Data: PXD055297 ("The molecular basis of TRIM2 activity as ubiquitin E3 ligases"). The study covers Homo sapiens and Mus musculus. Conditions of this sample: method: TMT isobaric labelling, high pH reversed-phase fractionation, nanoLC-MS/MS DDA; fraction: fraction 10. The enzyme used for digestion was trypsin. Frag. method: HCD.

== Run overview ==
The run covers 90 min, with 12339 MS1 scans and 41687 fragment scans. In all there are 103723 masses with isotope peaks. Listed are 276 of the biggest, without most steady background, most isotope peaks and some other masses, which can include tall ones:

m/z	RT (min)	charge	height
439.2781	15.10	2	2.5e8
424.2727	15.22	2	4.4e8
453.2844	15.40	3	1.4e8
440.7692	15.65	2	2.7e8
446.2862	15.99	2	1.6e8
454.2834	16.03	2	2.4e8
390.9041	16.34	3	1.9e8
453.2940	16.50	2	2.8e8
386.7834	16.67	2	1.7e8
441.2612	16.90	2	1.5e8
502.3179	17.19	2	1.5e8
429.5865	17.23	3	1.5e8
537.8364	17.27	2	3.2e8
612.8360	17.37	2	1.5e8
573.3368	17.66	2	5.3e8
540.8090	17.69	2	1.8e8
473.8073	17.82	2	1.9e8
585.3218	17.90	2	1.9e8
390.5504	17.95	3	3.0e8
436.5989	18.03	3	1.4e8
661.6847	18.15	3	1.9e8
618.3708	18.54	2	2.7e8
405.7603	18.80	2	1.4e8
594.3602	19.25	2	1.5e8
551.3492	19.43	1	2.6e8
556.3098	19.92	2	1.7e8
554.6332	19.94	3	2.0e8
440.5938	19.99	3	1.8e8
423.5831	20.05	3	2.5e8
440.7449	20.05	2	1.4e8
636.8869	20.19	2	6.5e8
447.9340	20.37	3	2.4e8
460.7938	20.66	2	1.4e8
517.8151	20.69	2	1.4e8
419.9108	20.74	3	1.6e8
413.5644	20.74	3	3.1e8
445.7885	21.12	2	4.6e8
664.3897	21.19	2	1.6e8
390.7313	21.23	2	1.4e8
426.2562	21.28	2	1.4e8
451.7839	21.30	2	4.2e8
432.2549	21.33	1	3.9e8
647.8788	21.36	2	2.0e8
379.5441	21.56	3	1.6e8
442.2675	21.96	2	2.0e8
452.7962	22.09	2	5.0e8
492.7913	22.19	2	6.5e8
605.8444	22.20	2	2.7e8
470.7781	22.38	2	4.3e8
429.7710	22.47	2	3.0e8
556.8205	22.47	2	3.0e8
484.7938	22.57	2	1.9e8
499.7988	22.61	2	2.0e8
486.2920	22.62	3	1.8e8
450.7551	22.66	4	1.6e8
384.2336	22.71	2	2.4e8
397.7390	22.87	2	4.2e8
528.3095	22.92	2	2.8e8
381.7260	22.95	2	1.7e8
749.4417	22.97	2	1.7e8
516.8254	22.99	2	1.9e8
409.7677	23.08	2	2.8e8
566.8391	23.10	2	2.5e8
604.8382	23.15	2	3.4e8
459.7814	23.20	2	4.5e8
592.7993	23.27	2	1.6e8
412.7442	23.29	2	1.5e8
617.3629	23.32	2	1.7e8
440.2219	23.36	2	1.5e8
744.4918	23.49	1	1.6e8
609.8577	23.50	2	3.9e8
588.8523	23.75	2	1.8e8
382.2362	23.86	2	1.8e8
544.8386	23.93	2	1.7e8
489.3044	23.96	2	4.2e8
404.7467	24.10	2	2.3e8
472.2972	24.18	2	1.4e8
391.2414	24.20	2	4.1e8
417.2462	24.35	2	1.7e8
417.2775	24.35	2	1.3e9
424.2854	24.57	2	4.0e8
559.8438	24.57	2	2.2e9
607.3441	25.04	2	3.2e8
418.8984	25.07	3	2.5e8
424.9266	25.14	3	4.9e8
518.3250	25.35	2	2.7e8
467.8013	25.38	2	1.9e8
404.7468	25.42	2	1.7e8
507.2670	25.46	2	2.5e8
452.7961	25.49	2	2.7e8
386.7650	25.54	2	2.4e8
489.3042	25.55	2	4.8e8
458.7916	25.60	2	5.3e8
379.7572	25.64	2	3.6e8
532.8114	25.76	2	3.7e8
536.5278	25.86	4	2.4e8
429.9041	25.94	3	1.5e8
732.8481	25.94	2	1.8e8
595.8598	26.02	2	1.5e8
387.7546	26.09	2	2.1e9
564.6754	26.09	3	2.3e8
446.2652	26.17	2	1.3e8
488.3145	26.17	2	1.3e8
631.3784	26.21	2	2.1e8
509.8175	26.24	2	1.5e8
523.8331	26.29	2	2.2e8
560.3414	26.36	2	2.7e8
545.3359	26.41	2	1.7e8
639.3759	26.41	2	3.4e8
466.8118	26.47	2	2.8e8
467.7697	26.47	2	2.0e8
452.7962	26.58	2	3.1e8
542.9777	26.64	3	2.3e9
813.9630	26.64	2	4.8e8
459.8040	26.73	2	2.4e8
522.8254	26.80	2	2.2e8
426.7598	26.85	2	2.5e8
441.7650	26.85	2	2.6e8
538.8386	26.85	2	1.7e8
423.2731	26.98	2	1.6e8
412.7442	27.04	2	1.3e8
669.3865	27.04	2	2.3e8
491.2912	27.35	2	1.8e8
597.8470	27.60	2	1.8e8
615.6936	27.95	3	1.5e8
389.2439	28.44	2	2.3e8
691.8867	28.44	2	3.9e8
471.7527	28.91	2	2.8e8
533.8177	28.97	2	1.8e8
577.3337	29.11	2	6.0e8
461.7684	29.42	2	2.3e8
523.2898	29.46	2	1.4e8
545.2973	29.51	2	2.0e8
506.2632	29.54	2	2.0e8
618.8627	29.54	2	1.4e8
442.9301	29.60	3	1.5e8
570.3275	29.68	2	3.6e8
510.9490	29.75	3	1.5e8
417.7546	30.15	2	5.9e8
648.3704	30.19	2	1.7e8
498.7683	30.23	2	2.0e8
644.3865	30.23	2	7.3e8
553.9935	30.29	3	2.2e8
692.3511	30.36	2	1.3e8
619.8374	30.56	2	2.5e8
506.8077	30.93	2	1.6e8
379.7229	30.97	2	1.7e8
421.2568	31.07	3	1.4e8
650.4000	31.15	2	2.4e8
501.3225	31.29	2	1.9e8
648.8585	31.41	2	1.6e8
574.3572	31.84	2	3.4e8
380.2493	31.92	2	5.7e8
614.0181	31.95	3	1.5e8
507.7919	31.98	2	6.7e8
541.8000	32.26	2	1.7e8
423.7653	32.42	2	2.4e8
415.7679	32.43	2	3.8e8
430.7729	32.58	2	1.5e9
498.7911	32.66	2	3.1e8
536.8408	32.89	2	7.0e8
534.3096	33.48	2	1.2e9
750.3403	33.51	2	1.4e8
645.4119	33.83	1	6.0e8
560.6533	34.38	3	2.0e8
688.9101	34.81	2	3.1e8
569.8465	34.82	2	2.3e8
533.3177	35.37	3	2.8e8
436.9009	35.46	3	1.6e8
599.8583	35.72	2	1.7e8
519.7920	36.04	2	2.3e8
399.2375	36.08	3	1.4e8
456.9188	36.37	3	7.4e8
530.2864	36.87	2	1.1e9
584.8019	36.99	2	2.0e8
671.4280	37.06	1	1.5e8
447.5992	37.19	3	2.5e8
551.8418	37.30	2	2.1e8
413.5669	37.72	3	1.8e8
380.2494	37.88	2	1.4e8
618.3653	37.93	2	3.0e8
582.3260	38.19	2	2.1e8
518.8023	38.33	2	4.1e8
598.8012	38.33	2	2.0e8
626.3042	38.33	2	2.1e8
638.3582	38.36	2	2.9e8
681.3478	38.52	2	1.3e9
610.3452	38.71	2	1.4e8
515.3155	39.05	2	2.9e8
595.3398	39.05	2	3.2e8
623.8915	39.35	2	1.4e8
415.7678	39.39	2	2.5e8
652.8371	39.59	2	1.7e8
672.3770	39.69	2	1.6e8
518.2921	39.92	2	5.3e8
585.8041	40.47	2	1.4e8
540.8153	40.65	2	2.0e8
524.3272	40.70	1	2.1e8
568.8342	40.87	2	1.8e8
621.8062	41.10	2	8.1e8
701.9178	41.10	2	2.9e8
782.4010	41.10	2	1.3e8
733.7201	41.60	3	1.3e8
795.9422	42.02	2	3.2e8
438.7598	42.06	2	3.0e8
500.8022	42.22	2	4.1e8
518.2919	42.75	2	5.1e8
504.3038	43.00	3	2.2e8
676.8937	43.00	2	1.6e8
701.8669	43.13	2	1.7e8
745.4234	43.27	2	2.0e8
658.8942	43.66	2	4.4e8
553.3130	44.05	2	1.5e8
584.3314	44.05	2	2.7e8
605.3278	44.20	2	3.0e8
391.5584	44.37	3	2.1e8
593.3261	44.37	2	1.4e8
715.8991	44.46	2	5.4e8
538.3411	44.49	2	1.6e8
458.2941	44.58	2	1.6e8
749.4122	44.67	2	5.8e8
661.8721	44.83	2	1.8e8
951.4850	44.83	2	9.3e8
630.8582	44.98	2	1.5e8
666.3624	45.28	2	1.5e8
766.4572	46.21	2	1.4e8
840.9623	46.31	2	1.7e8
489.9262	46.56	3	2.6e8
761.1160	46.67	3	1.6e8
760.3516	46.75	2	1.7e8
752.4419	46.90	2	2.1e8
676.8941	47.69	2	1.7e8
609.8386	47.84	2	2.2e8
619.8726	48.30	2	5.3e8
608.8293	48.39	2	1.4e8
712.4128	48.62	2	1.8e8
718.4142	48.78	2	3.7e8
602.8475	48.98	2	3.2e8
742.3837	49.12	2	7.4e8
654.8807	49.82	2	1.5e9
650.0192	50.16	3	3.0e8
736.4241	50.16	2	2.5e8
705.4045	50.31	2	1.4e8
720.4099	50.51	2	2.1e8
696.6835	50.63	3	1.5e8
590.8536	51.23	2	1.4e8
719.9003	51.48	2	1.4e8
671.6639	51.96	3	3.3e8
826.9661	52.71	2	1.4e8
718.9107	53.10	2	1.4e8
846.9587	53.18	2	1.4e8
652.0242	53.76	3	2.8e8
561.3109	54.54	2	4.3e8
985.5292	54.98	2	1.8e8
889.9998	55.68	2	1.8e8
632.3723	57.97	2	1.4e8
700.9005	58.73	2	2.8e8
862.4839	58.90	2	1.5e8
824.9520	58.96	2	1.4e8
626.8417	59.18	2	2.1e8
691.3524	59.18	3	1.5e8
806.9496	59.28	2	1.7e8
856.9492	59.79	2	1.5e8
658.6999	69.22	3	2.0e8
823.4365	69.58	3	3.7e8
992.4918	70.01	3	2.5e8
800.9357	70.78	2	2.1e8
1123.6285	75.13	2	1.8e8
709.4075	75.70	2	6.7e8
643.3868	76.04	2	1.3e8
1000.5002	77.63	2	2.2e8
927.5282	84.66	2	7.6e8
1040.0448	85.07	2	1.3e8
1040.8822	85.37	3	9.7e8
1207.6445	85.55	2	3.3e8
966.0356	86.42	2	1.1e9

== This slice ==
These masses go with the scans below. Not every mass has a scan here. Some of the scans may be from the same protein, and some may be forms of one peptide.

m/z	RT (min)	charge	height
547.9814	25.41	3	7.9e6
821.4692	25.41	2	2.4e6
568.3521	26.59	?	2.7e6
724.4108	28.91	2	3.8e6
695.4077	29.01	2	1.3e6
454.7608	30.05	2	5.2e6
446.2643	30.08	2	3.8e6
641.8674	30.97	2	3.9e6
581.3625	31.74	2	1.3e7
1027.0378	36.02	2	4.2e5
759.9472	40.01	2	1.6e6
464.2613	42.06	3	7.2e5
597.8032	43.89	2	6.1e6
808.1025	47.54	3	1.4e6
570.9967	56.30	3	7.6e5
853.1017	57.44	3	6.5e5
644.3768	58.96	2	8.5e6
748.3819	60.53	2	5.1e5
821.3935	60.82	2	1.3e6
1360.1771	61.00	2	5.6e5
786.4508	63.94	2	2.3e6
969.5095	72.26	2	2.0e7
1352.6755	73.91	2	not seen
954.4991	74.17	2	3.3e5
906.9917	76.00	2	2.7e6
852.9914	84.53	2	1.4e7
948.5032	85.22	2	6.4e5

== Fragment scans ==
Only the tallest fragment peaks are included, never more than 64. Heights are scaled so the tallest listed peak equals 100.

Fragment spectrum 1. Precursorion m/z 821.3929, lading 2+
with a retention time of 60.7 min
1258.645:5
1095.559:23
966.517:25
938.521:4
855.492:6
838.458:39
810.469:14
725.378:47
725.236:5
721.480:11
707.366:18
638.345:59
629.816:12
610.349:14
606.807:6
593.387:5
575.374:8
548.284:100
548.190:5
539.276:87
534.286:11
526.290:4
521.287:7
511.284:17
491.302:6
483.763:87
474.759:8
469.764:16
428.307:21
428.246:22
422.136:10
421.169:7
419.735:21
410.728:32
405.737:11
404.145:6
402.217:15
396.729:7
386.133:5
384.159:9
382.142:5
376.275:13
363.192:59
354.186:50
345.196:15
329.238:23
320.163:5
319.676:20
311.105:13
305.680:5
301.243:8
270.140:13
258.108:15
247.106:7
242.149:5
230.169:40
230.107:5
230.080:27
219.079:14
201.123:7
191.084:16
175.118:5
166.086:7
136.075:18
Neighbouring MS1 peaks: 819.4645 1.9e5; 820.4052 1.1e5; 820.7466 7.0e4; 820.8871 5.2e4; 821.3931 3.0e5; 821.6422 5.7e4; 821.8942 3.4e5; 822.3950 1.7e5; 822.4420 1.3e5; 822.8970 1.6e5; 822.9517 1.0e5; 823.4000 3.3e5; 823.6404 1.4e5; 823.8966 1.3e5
Peak identities:
166.086 → y1 +F
384.159 → y3 +M[Oxidation]A
345.196 → b1 +[TMT6plex]-D
402.217 → b2 +G
539.276 → b3 +H
638.345 → b4 +V
725.378 → b5 +S
838.458 → b6 +L
419.735 → b6(2+)
966.517 → b7 +Q
483.763 → b7(2+)
1095.559 → b8 +E
548.284 → b8(2+)
629.816 → b9(2+) +Y
707.366 → b5-H2O
410.728 → b6-H2O(2+)
474.759 → b7-H2O(2+)
511.284 → a3
610.349 → a4
810.469 → a6
938.521 → a7
191.084 → int(M[Oxidation]A-CO)
201.123 → int(SL)
219.079 → int(M[Oxidation]A)
242.149 → int(LQ)
258.108 → int(QE)
311.105 → int(YM[Oxidation])
382.142 → int(YM[Oxidation]A)
421.169 → int(QEY)
136.075 → immonium Y
230.169 → intact tag
Peptide: [TMT6plex]-DGHVSLQEYM[Oxidation]AF [very high]
From: Spectrin alpha chain, non-erythrocytic 1 (Sptan1, P16546)

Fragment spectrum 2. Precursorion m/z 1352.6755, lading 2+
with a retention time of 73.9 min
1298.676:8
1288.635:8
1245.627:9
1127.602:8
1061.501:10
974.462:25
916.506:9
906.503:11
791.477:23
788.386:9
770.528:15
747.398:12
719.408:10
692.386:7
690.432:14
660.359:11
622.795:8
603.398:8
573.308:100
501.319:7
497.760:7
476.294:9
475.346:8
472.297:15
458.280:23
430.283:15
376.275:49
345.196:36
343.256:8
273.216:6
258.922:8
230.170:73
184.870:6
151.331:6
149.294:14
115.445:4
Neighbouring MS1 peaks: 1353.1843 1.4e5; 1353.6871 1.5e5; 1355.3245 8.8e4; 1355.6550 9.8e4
Peak identities:
376.275 → y1 +K[TMT6plex]
475.346 → y2 +V
603.398 → y3 +Q
690.432 → y4 +S
791.477 → y5 +T
906.503 → y6 +D
1298.676 → y10
345.196 → b1 +[TMT6plex]-D
458.280 → b2 +L
573.308 → b3 +N[Deamidated]
788.386 → b5 +SQ
974.462 → b7 +AD
1061.501 → b8 +S
430.283 → a2
230.170 → intact tag
Peptide: [TMT6plex]-DLN[Deamidated]SQADSLMTSSAFDTSQVK[TMT6plex] [very high]
From: Spectrin alpha chain, non-erythrocytic 1 (Sptan1, P16546)

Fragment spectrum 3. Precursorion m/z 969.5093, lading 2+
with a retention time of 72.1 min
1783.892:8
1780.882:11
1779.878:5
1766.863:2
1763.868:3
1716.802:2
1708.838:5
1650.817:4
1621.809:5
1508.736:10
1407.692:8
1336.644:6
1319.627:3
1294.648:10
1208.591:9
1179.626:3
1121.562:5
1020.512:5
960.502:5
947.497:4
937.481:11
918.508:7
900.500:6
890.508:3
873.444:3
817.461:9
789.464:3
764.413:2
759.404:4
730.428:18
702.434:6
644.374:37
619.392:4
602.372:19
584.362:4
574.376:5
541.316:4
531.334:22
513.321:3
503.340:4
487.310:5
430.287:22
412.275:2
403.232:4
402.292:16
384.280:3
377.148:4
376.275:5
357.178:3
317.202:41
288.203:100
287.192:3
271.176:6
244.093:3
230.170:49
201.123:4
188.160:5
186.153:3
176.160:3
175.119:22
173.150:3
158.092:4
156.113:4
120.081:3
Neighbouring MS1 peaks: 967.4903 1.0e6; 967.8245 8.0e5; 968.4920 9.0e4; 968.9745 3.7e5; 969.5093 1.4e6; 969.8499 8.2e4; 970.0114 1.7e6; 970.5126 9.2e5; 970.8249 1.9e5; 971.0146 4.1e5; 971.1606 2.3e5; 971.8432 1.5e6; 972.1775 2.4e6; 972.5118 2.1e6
Peak identities:
175.119 → y1 +R
288.203 → y2 +L
403.232 → y3 +D
644.374 → y5 +LQ
759.404 → y6 +D
873.444 → y7 +N
1020.512 → y8 +F
1121.562 → y9 +T
1208.591 → y10 +S
1336.644 → y11 +Q
1407.692 → y12 +A
1508.736 → y13 +T
1621.809 → y14 +I
317.202 → b1 +[TMT6plex]-S
430.287 → b2 +I
531.334 → b3 +T
602.372 → b4 +A
730.428 → b5 +Q
817.461 → b6 +S
918.508 → b7 +T
1179.626 → b9 +FN
1294.648 → b10 +D
1650.817 → b13 +LQD
158.092 → y1-NH3
271.176 → y2-NH3
1319.627 → y11-NH3
412.275 → b2-H2O
513.321 → b3-H2O
584.362 → b4-H2O
900.500 → b7-H2O
402.292 → a2
503.340 → a3
574.376 → a4
702.434 → a5
789.464 → a6
960.502 → p-H2O(2+)
244.093 → int(QD)
357.178 → int(DLQ)
377.148 → int(FND)
120.081 → immonium F
230.170 → intact tag
Peptide: [TMT6plex]-SITAQSTFNDLQDLR [very high]
From: Ras-related protein Rap-1b (Rap1b, Q99JI6) (or a close relative)

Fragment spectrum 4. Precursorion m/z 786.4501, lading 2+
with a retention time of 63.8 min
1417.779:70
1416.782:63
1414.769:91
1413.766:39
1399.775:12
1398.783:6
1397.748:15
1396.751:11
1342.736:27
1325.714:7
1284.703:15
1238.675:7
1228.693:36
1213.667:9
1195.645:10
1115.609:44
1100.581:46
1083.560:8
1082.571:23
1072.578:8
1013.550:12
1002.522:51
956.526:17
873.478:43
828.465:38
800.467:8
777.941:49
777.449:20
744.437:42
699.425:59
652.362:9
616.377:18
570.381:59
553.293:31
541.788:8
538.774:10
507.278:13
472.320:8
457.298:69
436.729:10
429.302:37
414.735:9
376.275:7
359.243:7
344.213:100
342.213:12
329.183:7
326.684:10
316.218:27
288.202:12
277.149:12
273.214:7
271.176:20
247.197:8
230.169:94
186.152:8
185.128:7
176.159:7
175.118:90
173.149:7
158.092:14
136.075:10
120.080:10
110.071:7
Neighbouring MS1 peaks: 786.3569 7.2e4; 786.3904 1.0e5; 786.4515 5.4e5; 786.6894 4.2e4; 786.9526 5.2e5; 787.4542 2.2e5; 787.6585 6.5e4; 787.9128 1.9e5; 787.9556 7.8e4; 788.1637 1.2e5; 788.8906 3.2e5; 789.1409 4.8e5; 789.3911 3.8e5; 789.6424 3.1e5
Peak identities:
175.118 → y1 +R
288.202 → y2 +L
359.243 → y3 +A
472.320 → y4 +I
616.377 → y6 +GS
744.437 → y7 +Q
873.478 → y8 +E
1002.522 → y9 +E
1115.609 → y10 +L
1228.693 → y11 +L
344.213 → b1 +[TMT6plex]-N
457.298 → b2 +L
570.381 → b3 +L
699.425 → b4 +E
828.465 → b5 +E
956.526 → b6 +Q
1013.550 → b7 +G
1100.581 → b8 +S
1213.667 → b9 +I
1284.703 → b10 +A
158.092 → y1-NH3
271.176 → y2-NH3
342.213 → y3-NH3
1082.571 → b8-H2O
1083.560 → b8-NH3
1195.645 → b9-H2O
316.218 → a1
429.302 → a2
800.467 → a5
1072.578 → a8
777.449 → p-H2O(2+)
777.941 → p-NH3(2+)
185.128 → int(IA)
329.183 → int(GSIA)
230.169 → intact tag
Peptide: [TMT6plex]-NLLEEQGSIALR [very high]
From: Spectrin alpha chain, non-erythrocytic 1 (Sptan1, P16546)

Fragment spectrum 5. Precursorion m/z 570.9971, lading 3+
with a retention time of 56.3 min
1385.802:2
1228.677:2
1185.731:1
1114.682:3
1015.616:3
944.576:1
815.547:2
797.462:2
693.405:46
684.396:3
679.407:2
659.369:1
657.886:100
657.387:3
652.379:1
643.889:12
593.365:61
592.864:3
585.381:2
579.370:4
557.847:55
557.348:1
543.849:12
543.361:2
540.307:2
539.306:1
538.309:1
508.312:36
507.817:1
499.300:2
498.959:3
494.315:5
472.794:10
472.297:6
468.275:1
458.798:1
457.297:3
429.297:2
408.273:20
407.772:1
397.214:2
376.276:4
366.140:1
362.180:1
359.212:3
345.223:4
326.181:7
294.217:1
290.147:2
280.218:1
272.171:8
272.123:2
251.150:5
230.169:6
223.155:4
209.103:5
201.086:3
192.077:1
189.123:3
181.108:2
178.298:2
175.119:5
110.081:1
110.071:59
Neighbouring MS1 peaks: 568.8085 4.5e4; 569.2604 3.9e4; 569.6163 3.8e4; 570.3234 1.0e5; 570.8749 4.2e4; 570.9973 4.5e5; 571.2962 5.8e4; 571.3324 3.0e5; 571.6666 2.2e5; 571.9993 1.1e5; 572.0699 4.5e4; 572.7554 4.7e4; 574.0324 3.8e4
Peak identities:
189.123 → y2 +LG
326.181 → y3 +H
397.214 → y4 +A
294.217 → b1(2+) +[TMT6plex]-K[TMT6plex]
408.273 → b3(2+) +LD
944.576 → b4 +E
472.794 → b4(2+)
1015.616 → b5 +A
508.312 → b5(2+)
1114.682 → b6 +V
557.847 → b6(2+)
1185.731 → b7 +A
593.365 → b7(2+)
657.886 → b8(2+) +E
1385.802 → b9 +A
693.405 → b9(2+)
290.147 → y6-H2O(2+)
684.396 → b9-H2O(2+)
181.108 → int(AH-CO)
201.086 → int(EA)
209.103 → int(AH)
223.155 → int(HL-CO)
251.150 → int(HL)
272.123 → int(AEA)
110.071 → immonium H
230.169 → intact tag
Peptide: [TMT6plex]-K[TMT6plex]LDEAVAEAHLG [very high]
From: Adenosylhomocysteinase (Ahcy, P50247)

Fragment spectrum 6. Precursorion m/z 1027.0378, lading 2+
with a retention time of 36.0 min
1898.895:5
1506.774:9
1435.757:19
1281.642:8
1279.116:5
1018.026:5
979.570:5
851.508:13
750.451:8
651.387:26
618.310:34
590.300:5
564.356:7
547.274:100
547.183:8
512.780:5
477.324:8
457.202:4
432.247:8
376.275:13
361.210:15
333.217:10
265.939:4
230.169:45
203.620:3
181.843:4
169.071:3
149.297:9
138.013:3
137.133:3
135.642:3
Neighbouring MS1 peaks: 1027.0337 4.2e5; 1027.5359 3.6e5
Peak identities:
376.275 → y1 +K[TMT6plex]
477.324 → y2 +T
564.356 → y3 +S
651.387 → y4 +S
750.451 → y5 +V
851.508 → y6 +T
979.570 → y8 +GA
1435.757 → y13
361.210 → b1 +[TMT6plex]-M
432.247 → b2 +A
547.274 → b3 +D
618.310 → b4 +A
333.217 → a1
1018.026 → p-H2O(2+)
457.202 → int(PGTSN)
230.169 → intact tag
Peptide: [TMT6plex]-MADAPGTSNGATVSSTK[TMT6plex] [very high]
From: Zinc finger protein 592 (Znf592, Q8BHZ4)

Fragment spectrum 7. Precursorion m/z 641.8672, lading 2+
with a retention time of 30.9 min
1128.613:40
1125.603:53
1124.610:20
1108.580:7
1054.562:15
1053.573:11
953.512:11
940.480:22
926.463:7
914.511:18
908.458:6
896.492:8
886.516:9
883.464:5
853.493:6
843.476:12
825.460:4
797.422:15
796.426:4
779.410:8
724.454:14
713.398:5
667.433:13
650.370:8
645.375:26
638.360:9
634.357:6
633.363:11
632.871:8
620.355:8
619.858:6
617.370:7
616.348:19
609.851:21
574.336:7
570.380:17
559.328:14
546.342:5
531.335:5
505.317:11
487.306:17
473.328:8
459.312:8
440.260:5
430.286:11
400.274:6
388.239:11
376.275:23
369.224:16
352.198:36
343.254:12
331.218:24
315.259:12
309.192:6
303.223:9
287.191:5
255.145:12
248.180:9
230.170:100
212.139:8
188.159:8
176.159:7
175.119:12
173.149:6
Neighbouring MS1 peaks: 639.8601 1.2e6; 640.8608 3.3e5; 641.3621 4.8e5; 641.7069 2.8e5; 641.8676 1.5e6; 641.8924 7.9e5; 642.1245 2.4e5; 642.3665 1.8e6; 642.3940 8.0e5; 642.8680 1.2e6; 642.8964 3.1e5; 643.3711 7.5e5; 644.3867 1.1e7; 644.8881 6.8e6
Peak identities:
175.119 → y1 +R
369.224 → y3 +PP
440.260 → y4 +A
638.360 → y6 +PT
796.426 → y8 +SA
883.464 → y9 +S
940.480 → y10 +G
343.254 → b1 +[TMT6plex]-L
400.274 → b2 +G
487.306 → b3 +S
574.336 → b4 +S
645.375 → b5 +A
843.476 → b7 +PT
914.511 → b8 +A
255.145 → y2-NH3
352.198 → y3-NH3
620.355 → y6-H2O
779.410 → y8-NH3
825.460 → b7-H2O
315.259 → a1
459.312 → a3
546.342 → a4
886.516 → a8
230.170 → intact tag
Peptide: [TMT6plex]-LGSSAPTAPPR [very high]
From: GPI ethanolamine phosphate transferase 3, catalytic subunit (Pigo, Q562G0)
Likely also present: [TMT6plex]-TGVYEEK[TMT6plex], 2+, precursor 642.37. Ions: y1 376.275, b2 388.239, y2 505.317, y3 634.357, b4 650.370, y4 797.422, y5 896.492, b6 908.458, y6 953.512

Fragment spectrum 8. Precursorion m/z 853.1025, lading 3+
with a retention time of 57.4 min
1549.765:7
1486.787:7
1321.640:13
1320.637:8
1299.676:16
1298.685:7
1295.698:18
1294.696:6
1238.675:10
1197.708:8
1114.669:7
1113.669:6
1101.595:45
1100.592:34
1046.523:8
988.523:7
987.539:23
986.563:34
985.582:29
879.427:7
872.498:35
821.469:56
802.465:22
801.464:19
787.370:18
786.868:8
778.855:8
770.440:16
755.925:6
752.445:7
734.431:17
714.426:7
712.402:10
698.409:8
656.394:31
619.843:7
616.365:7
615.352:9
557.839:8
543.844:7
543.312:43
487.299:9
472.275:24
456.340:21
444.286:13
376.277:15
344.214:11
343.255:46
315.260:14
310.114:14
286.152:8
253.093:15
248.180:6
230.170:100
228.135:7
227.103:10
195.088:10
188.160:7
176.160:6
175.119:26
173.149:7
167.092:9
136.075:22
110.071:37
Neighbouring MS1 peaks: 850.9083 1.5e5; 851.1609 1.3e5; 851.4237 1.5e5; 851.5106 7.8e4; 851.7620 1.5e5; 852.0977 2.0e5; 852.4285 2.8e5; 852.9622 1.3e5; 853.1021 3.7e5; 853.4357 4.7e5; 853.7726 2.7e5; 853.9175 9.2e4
Peak identities:
175.119 → y1 +R
487.299 → y4 +ALQ
615.352 → y5 +Q
714.426 → y6 +V
801.464 → y7 +S
872.498 → y8 +A
985.582 → y9 +L
1100.592 → y10 +D
1294.696 → y12 +GH
344.214 → b1 +[TMT6plex]-N
472.275 → b2 +Q
543.312 → b3 +A
656.394 → b4 +L
770.440 → b5 +N
1320.637 → b10
786.868 → b12(2+) +HD
286.152 → y2-NH3
310.114 → int(GHD)
110.071 → immonium H
136.075 → immonium Y
230.170 → intact tag
1101.595 → y10 isotope
Peptide: [TMT6plex]-NQALNTDNYGHDLASVQALQR [very high]
From: Spectrin alpha chain, non-erythrocytic 1 (Sptan1, P16546)

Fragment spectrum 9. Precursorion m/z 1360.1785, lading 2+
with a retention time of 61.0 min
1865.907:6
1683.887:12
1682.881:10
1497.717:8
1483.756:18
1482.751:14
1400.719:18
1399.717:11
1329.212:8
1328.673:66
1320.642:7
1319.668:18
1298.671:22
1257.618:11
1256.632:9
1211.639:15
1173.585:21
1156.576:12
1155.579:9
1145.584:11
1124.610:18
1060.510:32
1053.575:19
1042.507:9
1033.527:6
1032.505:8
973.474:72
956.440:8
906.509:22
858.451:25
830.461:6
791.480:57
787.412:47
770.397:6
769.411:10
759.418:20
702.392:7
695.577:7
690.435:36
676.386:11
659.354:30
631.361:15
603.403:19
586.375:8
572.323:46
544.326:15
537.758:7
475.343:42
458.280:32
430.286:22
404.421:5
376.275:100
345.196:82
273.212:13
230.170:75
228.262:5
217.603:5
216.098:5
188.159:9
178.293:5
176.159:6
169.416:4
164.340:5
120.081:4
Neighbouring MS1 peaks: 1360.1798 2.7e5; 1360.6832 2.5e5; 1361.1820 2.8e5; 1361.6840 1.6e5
Relative to scan 2, the neutral mass is about 15.01 Da heavier. Shared peaks include that scan's b2, y1, y2, y3, y4, y5, y6 and y10.
Peak identities:
376.275 → y1 +K[TMT6plex]
475.343 → y2 +V
603.403 → y3 +Q
690.435 → y4 +S
791.480 → y5 +T
906.509 → y6 +D
1053.575 → y7 +F
1124.610 → y8 +A
1211.639 → y9 +S
1298.671 → y10 +S
1399.717 → y11 +T
345.196 → b1 +[TMT6plex]-D
458.280 → b2 +L
572.323 → b3 +N
659.354 → b4 +S
787.412 → b5 +Q
858.451 → b6 +A
973.474 → b7 +D
1060.510 → b8 +S
1173.585 → b9 +L
586.375 → y3-NH3
1482.751 → y12-CH4SO
1682.881 → y14-CH4SO
1042.507 → b8-H2O
1155.579 → b9-H2O
1156.576 → b9-NH3
1256.632 → b10-CH4SO
430.286 → a2
544.326 → a3
631.361 → a4
759.418 → a5
830.461 → a6
216.098 → int(SQ)
120.081 → immonium F
230.170 → intact tag
1400.719 → y11 isotope
1483.756 → y12-CH4SO isotope
1683.887 → y14-CH4SO isotope
Peptide: [TMT6plex]-DLNSQADSLM[Oxidation]TSSAFDTSQVK[TMT6plex] [very high]
From: Spectrin alpha chain, non-erythrocytic 1 (Sptan1, P16546)

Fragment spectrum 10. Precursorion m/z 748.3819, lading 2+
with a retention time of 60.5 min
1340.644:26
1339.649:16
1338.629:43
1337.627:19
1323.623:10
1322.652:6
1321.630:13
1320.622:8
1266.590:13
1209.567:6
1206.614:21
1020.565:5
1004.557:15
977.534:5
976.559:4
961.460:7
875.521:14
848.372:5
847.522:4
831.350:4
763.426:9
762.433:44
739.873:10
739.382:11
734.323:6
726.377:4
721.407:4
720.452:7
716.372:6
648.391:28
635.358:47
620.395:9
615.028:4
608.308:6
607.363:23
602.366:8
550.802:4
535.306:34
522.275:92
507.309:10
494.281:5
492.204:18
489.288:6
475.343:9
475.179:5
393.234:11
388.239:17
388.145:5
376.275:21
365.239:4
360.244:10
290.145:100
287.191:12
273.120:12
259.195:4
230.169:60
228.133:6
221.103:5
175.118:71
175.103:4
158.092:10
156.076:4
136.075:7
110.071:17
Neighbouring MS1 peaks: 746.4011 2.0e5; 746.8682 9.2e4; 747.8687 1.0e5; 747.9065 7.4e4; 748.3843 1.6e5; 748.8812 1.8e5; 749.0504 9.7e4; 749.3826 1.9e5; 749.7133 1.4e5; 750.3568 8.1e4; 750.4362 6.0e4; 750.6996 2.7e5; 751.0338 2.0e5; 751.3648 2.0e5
Peak identities:
175.118 → y1 +R
290.145 → y2 +D
492.204 → y4 +SD
734.323 → y6 +LE
848.372 → y7 +N
961.460 → y8 +L
1209.567 → y10 +TF
287.191 → b1 +[TMT6plex]-G
388.239 → b2 +T
535.306 → b3 +F
648.391 → b4 +L
762.433 → b5 +N
875.521 → b6 +L
1004.557 → b7 +E
1206.614 → b9 +SD
1321.630 → b10 +D
158.092 → y1-NH3
273.120 → y2-NH3
388.145 → y3-NH3
475.179 → y4-NH3
831.350 → y7-NH3
259.195 → a1
360.244 → a2
507.309 → a3
620.395 → a4
847.522 → a6
976.559 → a7
739.382 → p-H2O(2+)
739.873 → p-NH3(2+)
228.133 → int(LN)
230.169 → intact tag
Peptide: [TMT6plex]-GTFLNLESDDR [very high]
From: Neogenin (Neo1, P97798)

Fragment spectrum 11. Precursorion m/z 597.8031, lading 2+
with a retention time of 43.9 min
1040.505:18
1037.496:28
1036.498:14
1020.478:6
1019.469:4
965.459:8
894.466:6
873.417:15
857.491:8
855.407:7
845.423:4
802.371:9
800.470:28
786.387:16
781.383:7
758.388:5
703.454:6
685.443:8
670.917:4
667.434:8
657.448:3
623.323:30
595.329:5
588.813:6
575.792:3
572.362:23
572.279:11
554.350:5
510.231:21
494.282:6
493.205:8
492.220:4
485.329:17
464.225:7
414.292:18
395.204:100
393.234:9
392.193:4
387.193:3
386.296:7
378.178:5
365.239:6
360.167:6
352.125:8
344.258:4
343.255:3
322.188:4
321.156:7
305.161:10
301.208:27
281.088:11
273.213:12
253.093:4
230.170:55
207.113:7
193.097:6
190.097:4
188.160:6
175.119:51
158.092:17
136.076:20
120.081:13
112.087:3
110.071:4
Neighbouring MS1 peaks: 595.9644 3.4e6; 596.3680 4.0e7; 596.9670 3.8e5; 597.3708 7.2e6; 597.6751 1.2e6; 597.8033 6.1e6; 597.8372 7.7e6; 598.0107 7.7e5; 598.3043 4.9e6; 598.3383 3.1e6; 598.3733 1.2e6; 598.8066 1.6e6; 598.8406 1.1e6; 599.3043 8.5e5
Peak identities:
175.119 → y1 +R
322.188 → y2 +F
572.279 → y4 +YS
802.371 → y6 +TE
393.234 → b1 +[TMT6plex]-Y
494.282 → b2 +T
623.323 → b3 +E
786.387 → b4 +Y
873.417 → b5 +S
1020.478 → b6 +F
158.092 → y1-NH3
305.161 → y2-NH3
392.193 → y3-NH3
855.407 → b5-H2O
365.239 → a1
595.329 → a3
758.388 → a4
845.423 → a5
112.087 → immonium R-NH3
120.081 → immonium F
136.076 → immonium Y
230.170 → intact tag
Peptide: [TMT6plex]-YTEYSFR [very high]
From: Neogenin (Neo1, P97798)

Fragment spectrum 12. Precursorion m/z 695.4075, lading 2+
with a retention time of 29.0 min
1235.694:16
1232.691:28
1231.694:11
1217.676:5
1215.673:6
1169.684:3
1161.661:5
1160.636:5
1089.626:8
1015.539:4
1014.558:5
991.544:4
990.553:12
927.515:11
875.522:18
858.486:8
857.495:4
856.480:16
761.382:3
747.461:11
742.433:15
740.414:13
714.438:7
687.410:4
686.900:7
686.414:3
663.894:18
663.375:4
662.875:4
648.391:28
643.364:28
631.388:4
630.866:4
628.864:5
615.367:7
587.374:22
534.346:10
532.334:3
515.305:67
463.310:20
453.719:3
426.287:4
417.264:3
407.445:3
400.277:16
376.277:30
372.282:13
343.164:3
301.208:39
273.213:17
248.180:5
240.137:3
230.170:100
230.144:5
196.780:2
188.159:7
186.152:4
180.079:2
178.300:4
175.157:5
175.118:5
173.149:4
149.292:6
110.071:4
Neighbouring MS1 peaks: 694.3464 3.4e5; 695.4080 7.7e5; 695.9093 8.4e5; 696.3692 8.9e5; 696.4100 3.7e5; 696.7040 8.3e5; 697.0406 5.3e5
Peak identities:
376.277 → y1 +K[TMT6plex]
463.310 → y2 +S
534.346 → y3 +A
648.391 → y4 +N
747.461 → y5 +V
875.522 → y6 +Q
990.553 → y7 +D
1089.626 → y8 +V
301.208 → b1 +[TMT6plex]-A
400.277 → b2 +V
515.305 → b3 +D
643.364 → b4 +Q
742.433 → b5 +V
856.480 → b6 +N
927.515 → b7 +A
1014.558 → b8 +S
858.486 → y6-NH3
273.213 → a1
372.282 → a2
615.367 → a4
714.438 → a5
686.414 → p-H2O(2+)
686.900 → p-NH3(2+)
343.164 → int(VDQ)
230.170 → intact tag
Peptide: [TMT6plex]-AVDQVNASK[TMT6plex] [very high]
From: Coiled-coil domain-containing protein 92 (Ccdc92, Q8VDN4)

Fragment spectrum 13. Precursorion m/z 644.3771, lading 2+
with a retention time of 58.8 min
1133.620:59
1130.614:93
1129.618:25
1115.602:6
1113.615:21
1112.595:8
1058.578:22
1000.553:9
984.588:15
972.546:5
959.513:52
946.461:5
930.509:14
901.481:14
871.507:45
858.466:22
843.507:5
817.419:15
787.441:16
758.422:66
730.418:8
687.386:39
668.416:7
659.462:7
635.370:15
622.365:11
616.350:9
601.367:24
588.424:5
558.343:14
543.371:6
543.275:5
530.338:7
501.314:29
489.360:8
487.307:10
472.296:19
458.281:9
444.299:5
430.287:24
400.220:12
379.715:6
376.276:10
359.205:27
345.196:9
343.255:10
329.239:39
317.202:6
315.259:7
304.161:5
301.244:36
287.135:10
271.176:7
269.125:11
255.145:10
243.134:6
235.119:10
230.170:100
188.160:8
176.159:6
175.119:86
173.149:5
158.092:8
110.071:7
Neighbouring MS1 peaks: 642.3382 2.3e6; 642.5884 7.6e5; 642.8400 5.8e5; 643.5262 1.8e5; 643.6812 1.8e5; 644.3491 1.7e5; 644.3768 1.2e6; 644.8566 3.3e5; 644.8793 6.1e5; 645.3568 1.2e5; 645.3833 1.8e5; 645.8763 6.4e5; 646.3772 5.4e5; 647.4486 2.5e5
Peak identities:
175.119 → y1 +R
304.161 → y2 +E
601.367 → y5 +ALL
858.466 → y8 +GAE
959.513 → y9 +T
329.239 → b1 +[TMT6plex]-V
430.287 → b2 +T
487.307 → b3 +G
558.343 → b4 +A
687.386 → b5 +E
758.422 → b6 +A
871.507 → b7 +L
984.588 → b8 +L
158.092 → y1-NH3
287.135 → y2-NH3
400.220 → y3-NH3
301.244 → a1
843.507 → a7
635.370 → p-H2O(2+)
243.134 → int(LE)
230.170 → intact tag
Peptide: [TMT6plex]-VTGAEALLER [very high]
From: Spectrin alpha chain, non-erythrocytic 1 (Sptan1, P16546)

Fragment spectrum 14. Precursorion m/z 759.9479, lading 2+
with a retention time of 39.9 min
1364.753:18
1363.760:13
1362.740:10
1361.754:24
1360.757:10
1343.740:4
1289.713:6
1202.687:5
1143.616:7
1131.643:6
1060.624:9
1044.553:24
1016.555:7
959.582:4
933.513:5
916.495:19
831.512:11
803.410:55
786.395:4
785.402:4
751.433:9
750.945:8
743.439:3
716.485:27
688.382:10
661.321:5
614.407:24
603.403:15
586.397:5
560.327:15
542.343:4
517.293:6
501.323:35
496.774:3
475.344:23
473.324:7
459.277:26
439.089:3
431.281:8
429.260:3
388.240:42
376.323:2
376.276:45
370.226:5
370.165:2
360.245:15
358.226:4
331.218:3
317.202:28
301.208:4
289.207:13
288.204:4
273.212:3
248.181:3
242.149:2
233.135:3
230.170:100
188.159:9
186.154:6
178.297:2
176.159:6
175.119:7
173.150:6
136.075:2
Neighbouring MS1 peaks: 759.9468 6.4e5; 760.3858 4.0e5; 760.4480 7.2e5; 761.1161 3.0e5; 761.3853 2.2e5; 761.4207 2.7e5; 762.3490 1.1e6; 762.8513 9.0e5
Peak identities:
376.276 → y1 +K[TMT6plex]
475.344 → y2 +V
603.403 → y3 +Q
716.485 → y4 +L
831.512 → y5 +D
959.582 → y6 +Q
1060.624 → y7 +T
1202.687 → y9 +AA
317.202 → b1 +[TMT6plex]-S
388.240 → b2 +A
459.277 → b3 +A
560.327 → b4 +T
688.382 → b5 +Q
803.410 → b6 +D
916.495 → b7 +L
1044.553 → b8 +Q
1143.616 → b9 +V
370.226 → b2-H2O
785.402 → b6-H2O
289.207 → a1
360.245 → a2
431.281 → a3
1016.555 → a8
750.945 → p-H2O(2+)
751.433 → p-NH3(2+)
242.149 → int(LQ)
230.170 → intact tag
Peptide: [TMT6plex]-SAATQDLQVK[TMT6plex] [very high]
From: GPI ethanolamine phosphate transferase 3, catalytic subunit (Pigo, Q562G0)

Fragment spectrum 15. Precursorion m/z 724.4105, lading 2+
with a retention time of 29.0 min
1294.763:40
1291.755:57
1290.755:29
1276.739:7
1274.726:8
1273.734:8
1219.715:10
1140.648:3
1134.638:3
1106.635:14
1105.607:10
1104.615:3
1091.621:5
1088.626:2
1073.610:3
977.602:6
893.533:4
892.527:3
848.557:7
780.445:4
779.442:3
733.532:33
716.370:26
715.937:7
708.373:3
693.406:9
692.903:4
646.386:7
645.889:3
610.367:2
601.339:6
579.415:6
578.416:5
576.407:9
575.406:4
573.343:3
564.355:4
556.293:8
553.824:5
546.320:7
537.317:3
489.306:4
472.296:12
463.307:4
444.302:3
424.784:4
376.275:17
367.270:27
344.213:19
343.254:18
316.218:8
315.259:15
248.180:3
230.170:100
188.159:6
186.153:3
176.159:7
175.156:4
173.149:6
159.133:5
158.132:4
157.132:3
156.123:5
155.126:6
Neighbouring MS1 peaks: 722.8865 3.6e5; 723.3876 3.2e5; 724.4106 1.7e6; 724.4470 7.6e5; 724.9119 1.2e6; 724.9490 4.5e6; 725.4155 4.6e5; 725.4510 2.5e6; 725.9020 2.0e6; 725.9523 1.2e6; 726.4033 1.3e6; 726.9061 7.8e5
Peak identities:
376.275 → y1 +K[TMT6plex]
463.307 → y2 +S
564.355 → y3 +T
779.442 → y5 +SQ
892.527 → y6 +L
1104.615 → y8 +PD
344.213 → b1 +[TMT6plex]-N
556.293 → b3 +PD
316.218 → a1
230.170 → intact tag
Peptide: [TMT6plex]-NPDLSQTSK[TMT6plex] [high]
From: Zinc finger protein 592 (Znf592, Q8BHZ4)

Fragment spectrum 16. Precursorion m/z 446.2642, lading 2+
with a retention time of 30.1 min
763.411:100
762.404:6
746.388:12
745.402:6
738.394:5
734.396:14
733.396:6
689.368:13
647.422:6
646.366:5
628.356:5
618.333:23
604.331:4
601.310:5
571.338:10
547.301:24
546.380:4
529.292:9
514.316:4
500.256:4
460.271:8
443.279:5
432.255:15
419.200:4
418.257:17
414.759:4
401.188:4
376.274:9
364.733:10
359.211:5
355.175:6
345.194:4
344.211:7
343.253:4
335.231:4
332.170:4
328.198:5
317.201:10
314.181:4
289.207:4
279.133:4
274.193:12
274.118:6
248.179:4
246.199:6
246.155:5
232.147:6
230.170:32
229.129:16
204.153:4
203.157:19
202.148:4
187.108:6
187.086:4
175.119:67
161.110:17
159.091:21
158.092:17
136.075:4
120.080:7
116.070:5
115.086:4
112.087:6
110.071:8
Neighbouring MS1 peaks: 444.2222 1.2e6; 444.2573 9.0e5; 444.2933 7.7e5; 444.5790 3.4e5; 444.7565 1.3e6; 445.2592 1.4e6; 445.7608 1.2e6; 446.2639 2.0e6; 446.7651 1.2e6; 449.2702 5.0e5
Peak identities: none
Peptide: no reliable match

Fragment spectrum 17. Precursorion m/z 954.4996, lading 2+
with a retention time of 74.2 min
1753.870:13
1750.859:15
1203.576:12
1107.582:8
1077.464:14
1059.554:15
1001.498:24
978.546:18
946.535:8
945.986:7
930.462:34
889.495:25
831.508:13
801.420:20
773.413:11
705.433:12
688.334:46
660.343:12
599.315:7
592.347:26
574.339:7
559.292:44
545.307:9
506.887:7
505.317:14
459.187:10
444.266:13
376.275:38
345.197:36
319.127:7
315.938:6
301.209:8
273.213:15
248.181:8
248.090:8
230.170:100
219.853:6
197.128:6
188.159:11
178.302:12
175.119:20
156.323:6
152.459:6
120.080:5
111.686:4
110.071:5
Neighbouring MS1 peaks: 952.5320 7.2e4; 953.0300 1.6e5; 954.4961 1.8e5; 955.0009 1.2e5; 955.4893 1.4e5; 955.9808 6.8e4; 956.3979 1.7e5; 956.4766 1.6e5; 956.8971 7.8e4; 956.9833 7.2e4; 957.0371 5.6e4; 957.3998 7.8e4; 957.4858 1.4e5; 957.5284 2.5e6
Peak identities:
376.275 → y1 +K[TMT6plex]
505.317 → y2 +E
592.347 → y3 +S
705.433 → y4 +I
978.546 → y6 +AW[Oxidation]
1107.582 → y7 +E
345.197 → b1 +[TMT6plex]-D
444.266 → b2 +V
559.292 → b3 +D
688.334 → b4 +E
801.420 → b5 +I
930.462 → b6 +E
1001.498 → b7 +A
1203.576 → b8 +W[Oxidation]
574.339 → y3-H2O
889.495 → y5-H2O
660.343 → a4
945.986 → p-NH3(2+)
230.170 → intact tag
Peptide: [TMT6plex]-DVDEIEAW[Oxidation]ISEK[TMT6plex] [high]
From: Spectrin alpha chain, non-erythrocytic 1 (Sptan1, P16546)

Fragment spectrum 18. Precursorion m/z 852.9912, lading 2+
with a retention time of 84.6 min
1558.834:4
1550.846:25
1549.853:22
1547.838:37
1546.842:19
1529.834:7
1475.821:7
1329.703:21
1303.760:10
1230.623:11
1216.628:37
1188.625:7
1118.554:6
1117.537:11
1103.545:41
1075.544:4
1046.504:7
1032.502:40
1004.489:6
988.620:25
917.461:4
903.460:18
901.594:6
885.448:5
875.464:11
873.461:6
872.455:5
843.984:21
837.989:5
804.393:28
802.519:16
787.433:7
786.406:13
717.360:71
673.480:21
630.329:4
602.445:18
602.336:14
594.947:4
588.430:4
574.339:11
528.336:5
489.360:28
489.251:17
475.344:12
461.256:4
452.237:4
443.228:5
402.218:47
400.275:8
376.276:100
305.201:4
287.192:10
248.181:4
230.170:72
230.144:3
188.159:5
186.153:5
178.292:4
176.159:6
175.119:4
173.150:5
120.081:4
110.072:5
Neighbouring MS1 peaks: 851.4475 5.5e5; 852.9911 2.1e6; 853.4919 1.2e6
Peak identities:
376.276 → y1 +K[TMT6plex]
489.360 → y2 +I
602.445 → y3 +L
673.480 → y4 +A
802.519 → y5 +E
901.594 → y6 +V
988.620 → y7 +S
1303.760 → y10 +SLD
287.192 → b1 +[TMT6plex]-G
402.218 → b2 +D
489.251 → b3 +S
602.336 → b4 +L
717.360 → b5 +D
804.393 → b6 +S
903.460 → b7 +V
1032.502 → b8 +E
1103.545 → b9 +A
1216.628 → b10 +L
1329.703 → b11 +I
885.448 → b7-H2O
461.256 → a3
574.339 → a4
875.464 → a7
1075.544 → a9
1188.625 → a10
843.984 → p-H2O(2+)
230.170 → intact tag
Peptide: [TMT6plex]-GDSLDSVEALIK[TMT6plex] [low]; alternatively [TMT6plex]-GDSLDSVEALLK[TMT6plex] [low]
From: Spectrin alpha chain, non-erythrocytic 1 (Sptan1, P16546)

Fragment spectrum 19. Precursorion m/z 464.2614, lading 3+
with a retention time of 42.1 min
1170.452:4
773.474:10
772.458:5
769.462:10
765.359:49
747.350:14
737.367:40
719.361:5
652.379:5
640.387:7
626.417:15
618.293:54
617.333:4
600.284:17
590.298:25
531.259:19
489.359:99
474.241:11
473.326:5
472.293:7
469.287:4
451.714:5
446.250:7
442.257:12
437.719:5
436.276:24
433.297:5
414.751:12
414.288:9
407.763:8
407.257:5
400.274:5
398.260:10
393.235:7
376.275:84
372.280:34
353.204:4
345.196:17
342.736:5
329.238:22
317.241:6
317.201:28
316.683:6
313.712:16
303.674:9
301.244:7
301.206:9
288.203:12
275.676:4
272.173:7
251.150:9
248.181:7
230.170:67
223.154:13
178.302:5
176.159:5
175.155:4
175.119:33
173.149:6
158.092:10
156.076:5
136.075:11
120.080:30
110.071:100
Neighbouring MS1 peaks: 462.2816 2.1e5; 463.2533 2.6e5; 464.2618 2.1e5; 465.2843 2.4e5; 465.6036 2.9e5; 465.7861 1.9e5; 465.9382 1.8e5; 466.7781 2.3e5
Peak identities:
376.275 → y1 +K[TMT6plex]
489.359 → y2 +L
626.417 → y3 +H
313.712 → y3(2+)
345.196 → b1 +[TMT6plex]-D
474.241 → b2 +E
531.259 → b3 +G
618.293 → b4 +S
765.359 → b5 +F
451.714 → b6(2+) +H
600.284 → b4-H2O
747.350 → b5-H2O
317.201 → a1
590.298 → a4
737.367 → a5
223.154 → int(HL-CO)
251.150 → int(HL)
110.071 → immonium H
120.080 → immonium F
230.170 → intact tag
Peptide: [TMT6plex]-DEGSFHLK[TMT6plex] [very high]
From: Protein O-linked-mannose beta-1,2-N-acetylglucosaminyltransferase 1 (Pomgnt1, Q91X88)

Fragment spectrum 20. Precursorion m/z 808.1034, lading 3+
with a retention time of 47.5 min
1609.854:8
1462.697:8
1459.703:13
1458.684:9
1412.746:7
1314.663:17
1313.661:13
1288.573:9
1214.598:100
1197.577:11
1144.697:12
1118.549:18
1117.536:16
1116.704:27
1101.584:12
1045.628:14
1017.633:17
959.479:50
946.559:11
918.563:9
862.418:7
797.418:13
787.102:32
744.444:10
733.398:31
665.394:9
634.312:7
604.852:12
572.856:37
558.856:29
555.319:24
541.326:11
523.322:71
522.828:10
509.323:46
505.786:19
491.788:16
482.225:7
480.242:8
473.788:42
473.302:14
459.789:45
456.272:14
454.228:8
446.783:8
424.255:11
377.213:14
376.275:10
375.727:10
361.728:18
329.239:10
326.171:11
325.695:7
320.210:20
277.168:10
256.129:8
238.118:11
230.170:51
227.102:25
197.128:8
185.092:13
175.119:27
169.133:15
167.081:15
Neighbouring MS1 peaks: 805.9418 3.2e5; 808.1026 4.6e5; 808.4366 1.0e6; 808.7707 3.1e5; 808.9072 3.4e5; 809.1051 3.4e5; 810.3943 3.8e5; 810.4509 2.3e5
Peak identities:
175.119 → y1 +R
377.213 → y3 +TT
634.312 → y5 +QE
862.418 → y7 +EV
959.479 → y8 +P
480.242 → y8(2+)
1117.536 → y10 +SA
1214.598 → y11 +P
1313.661 → y12 +V
1412.746 → y13 +V
473.302 → b2 +[TMT6plex]-SR
505.786 → b7(2+)
555.319 → b8(2+) +V
604.852 → b9(2+) +V
1197.577 → y11-NH3
456.272 → b2-NH3
277.168 → b3-NH3(2+)
325.695 → b4-NH3(2+)
797.418 → b5-NH3
946.559 → b7-CH4SO
1045.628 → b8-CH4SO
1144.697 → b9-CH4SO
238.118 → int(PSA-H2O)
256.129 → int(PSA)
326.171 → int(PEV)
454.228 → int(PEVQ)
482.225 → int(PSAPE)
230.170 → intact tag
1118.549 → y10 isotope
1314.663 → y12 isotope
Peptide: [TMT6plex]-SRPPM[Oxidation]PVVVPSAPEVQETTR [very high]
From: Neogenin (Neo1, P97798)

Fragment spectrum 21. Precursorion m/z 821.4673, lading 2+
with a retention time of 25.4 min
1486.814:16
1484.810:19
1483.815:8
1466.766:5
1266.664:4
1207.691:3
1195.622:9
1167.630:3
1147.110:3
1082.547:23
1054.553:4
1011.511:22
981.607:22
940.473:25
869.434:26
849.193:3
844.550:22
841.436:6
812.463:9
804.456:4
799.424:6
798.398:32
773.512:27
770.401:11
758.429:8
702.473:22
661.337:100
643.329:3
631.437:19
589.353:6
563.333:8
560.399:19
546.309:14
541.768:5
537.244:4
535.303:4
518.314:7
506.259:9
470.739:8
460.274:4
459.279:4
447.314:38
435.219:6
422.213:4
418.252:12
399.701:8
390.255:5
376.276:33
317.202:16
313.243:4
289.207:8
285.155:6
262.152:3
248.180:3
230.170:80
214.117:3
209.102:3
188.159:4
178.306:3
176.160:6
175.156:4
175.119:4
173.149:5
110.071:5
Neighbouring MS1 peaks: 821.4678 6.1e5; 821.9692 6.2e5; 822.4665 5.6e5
Peak identities:
376.276 → y1 +K[TMT6plex]
447.314 → y2 +A
560.399 → y3 +I
631.437 → y4 +A
702.473 → y5 +A
773.512 → y6 +A
844.550 → y7 +A
981.607 → y8 +H
317.202 → b1 +[TMT6plex]-S
418.252 → b2 +T
546.309 → b3 +Q
661.337 → b4 +D
798.398 → b5 +H
869.434 → b6 +A
435.219 → b6(2+)
940.473 → b7 +A
470.739 → b7(2+)
1011.511 → b8 +A
506.259 → b8(2+)
1082.547 → b9 +A
1195.622 → b10 +I
1266.664 → b11 +A
643.329 → b4-H2O
289.207 → a1
390.255 → a2
518.314 → a3
770.401 → a5
841.436 → a6
1054.553 → a9
1167.630 → a10
812.463 → p-H2O(2+)
209.102 → int(HA)
214.117 → int(AAA)
285.155 → int(AAAA)
110.071 → immonium H
230.170 → intact tag
Peptide: [TMT6plex]-STQDHAAAAIAK[TMT6plex] [very high]
From: Adenosylhomocysteinase (Ahcy, P50247)

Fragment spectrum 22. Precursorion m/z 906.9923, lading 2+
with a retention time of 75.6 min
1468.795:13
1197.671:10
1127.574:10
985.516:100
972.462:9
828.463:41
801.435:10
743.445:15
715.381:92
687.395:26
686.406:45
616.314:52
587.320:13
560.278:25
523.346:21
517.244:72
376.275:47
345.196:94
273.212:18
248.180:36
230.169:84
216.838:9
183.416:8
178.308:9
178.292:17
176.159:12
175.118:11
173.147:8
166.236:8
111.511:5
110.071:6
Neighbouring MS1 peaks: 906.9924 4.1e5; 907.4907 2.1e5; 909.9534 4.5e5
Peak identities:
376.275 → y1 +K[TMT6plex]
523.346 → y2 +F
686.406 → y3 +Y
801.435 → y4 +D
985.516 → y6 +PS
1197.671 → y8 +VI
1468.795 → y11 +GDV
345.196 → b1 +[TMT6plex]-N[Deamidated]
517.244 → b3 +GD
616.314 → b4 +V
715.381 → b5 +V
828.463 → b6 +I
1127.574 → b9 +PSD
230.169 → intact tag
Peptide: [TMT6plex]-N[Deamidated]GDVVIPSDYFK[TMT6plex] [very high]
From: Neogenin (Neo1, P97798)

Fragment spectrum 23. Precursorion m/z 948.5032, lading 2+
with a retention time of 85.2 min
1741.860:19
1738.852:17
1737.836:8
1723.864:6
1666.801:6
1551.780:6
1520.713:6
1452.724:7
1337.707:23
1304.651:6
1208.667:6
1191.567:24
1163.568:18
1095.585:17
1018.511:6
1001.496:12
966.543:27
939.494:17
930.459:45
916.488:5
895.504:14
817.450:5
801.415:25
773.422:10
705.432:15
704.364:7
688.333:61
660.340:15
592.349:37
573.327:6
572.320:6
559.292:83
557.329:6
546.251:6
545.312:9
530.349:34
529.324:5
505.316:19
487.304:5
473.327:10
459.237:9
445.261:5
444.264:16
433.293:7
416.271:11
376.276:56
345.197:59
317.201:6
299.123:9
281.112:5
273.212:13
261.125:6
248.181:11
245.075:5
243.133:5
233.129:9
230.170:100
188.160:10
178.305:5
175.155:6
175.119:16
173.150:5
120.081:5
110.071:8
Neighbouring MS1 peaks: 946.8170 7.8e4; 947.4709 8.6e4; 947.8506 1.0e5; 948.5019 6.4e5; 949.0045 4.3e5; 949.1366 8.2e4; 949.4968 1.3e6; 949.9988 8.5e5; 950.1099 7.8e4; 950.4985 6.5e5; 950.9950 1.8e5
Relative to scan 17, the neutral mass is about 11.99 Da lighter. Shared peaks include scan 17's b4, b5, b6, b7, y1, y2, y3 and y4. Moved by the same mass: scan 17's b8 to 1191.567, y6 to 966.543, y7 to 1095.585.
Peak identities:
376.276 → y1 +K[TMT6plex]
505.316 → y2 +E
592.349 → y3 +S
705.432 → y4 +I
895.504 → y5 +W[Trp->Kynurenin]
966.543 → y6 +A
1095.585 → y7 +E
1208.667 → y8 +I
1337.707 → y9 +E
1452.724 → y10 +D
345.197 → b1 +[TMT6plex]-D
444.264 → b2 +V
559.292 → b3 +D
688.333 → b4 +E
801.415 → b5 +I
930.459 → b6 +E
1001.496 → b7 +A
1191.567 → b8 +W[Trp->Kynurenin]
1304.651 → b9 +I
1520.713 → b11 +SE
487.304 → y2-H2O
317.201 → a1
416.271 → a2
660.340 → a4
773.422 → a5
1163.568 → a8
939.494 → p-H2O(2+)
243.133 → int(EI)
245.075 → int(DE)
230.170 → intact tag
Peptide: [TMT6plex]-DVDEIEAW[Trp->Kynurenin]ISEK[TMT6plex] [high]
From: Spectrin alpha chain, non-erythrocytic 1 (Sptan1, P16546)

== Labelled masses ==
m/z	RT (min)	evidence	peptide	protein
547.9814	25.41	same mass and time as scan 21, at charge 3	[TMT6plex]-STQDHAAAAIAK[TMT6plex]	Ahcy
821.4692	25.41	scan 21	[TMT6plex]-STQDHAAAAIAK[TMT6plex]	Ahcy
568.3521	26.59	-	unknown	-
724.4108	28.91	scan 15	[TMT6plex]-NPDLSQTSK[TMT6plex]	Znf592
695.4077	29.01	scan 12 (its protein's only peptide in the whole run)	[TMT6plex]-AVDQVNASK[TMT6plex]	Ccdc92 (rests on one peptide)
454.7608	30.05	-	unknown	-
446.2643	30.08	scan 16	unknown	-
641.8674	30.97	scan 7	[TMT6plex]-LGSSAPTAPPR	Pigo
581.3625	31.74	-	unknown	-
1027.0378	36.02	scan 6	[TMT6plex]-MADAPGTSNGATVSSTK[TMT6plex]	Znf592
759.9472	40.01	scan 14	[TMT6plex]-SAATQDLQVK[TMT6plex]	Pigo
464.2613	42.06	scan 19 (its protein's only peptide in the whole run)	[TMT6plex]-DEGSFHLK[TMT6plex]	Pomgnt1 (rests on one peptide)
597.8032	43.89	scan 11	[TMT6plex]-YTEYSFR	Neo1
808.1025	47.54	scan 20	[TMT6plex]-SRPPM[Oxidation]PVVVPSAPEVQETTR	Neo1
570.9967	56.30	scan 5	[TMT6plex]-K[TMT6plex]LDEAVAEAHLG	Ahcy
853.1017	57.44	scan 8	[TMT6plex]-NQALNTDNYGHDLASVQALQR	Sptan1
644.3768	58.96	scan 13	[TMT6plex]-VTGAEALLER	Sptan1
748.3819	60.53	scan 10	[TMT6plex]-GTFLNLESDDR	Neo1
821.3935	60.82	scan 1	[TMT6plex]-DGHVSLQEYM[Oxidation]AF	Sptan1
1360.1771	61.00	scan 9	[TMT6plex]-DLNSQADSLM[Oxidation]TSSAFDTSQVK[TMT6plex]	Sptan1
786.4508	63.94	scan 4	[TMT6plex]-NLLEEQGSIALR	Sptan1
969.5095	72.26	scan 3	[TMT6plex]-SITAQSTFNDLQDLR	Rap1b (or a close relative)
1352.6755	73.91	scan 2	[TMT6plex]-DLN[Deamidated]SQADSLMTSSAFDTSQVK[TMT6plex]	Sptan1
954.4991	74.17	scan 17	[TMT6plex]-DVDEIEAW[Oxidation]ISEK[TMT6plex]	Sptan1
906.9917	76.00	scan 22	[TMT6plex]-N[Deamidated]GDVVIPSDYFK[TMT6plex]	Neo1
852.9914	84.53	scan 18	[TMT6plex]-GDSLDSVEALIK[TMT6plex] (I or L uncertain)	Sptan1
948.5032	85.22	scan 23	[TMT6plex]-DVDEIEAW[Trp->Kynurenin]ISEK[TMT6plex]	Sptan1

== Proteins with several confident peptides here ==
- Scans 1, 2, 4, 8, 9, 13, 17, 18 and 23: 7 peptides of Spectrin alpha chain, non-erythrocytic 1 (Sptan1, P16546). These scans cover residues 496-507, 1034-1045, 1253-1273, 1371-1380, 1559-1570, 1716-1736 and 2383-2394 of its 2472 residues.
- Scans 5 and 21: 2 peptides of Adenosylhomocysteinase (Ahcy, P50247). These scans cover residues 83-94 and 389-400 of its 432 residues.
- Scans 6 and 15: 2 peptides of Zinc finger protein 592 (Znf592, Q8BHZ4). These scans cover residues 1073-1081 and 1102-1118 of its 1262 residues.
- Scans 7 and 14: 2 peptides of GPI ethanolamine phosphate transferase 3, catalytic subunit (Pigo, Q562G0). These scans cover residues 391-400 and 614-624 of its 1101 residues.
- Scans 10, 11, 20 and 22: 4 peptides of Neogenin (Neo1, P97798). These scans cover residues 101-111, 388-399, 633-639 and 1439-1458 of its 1492 residues.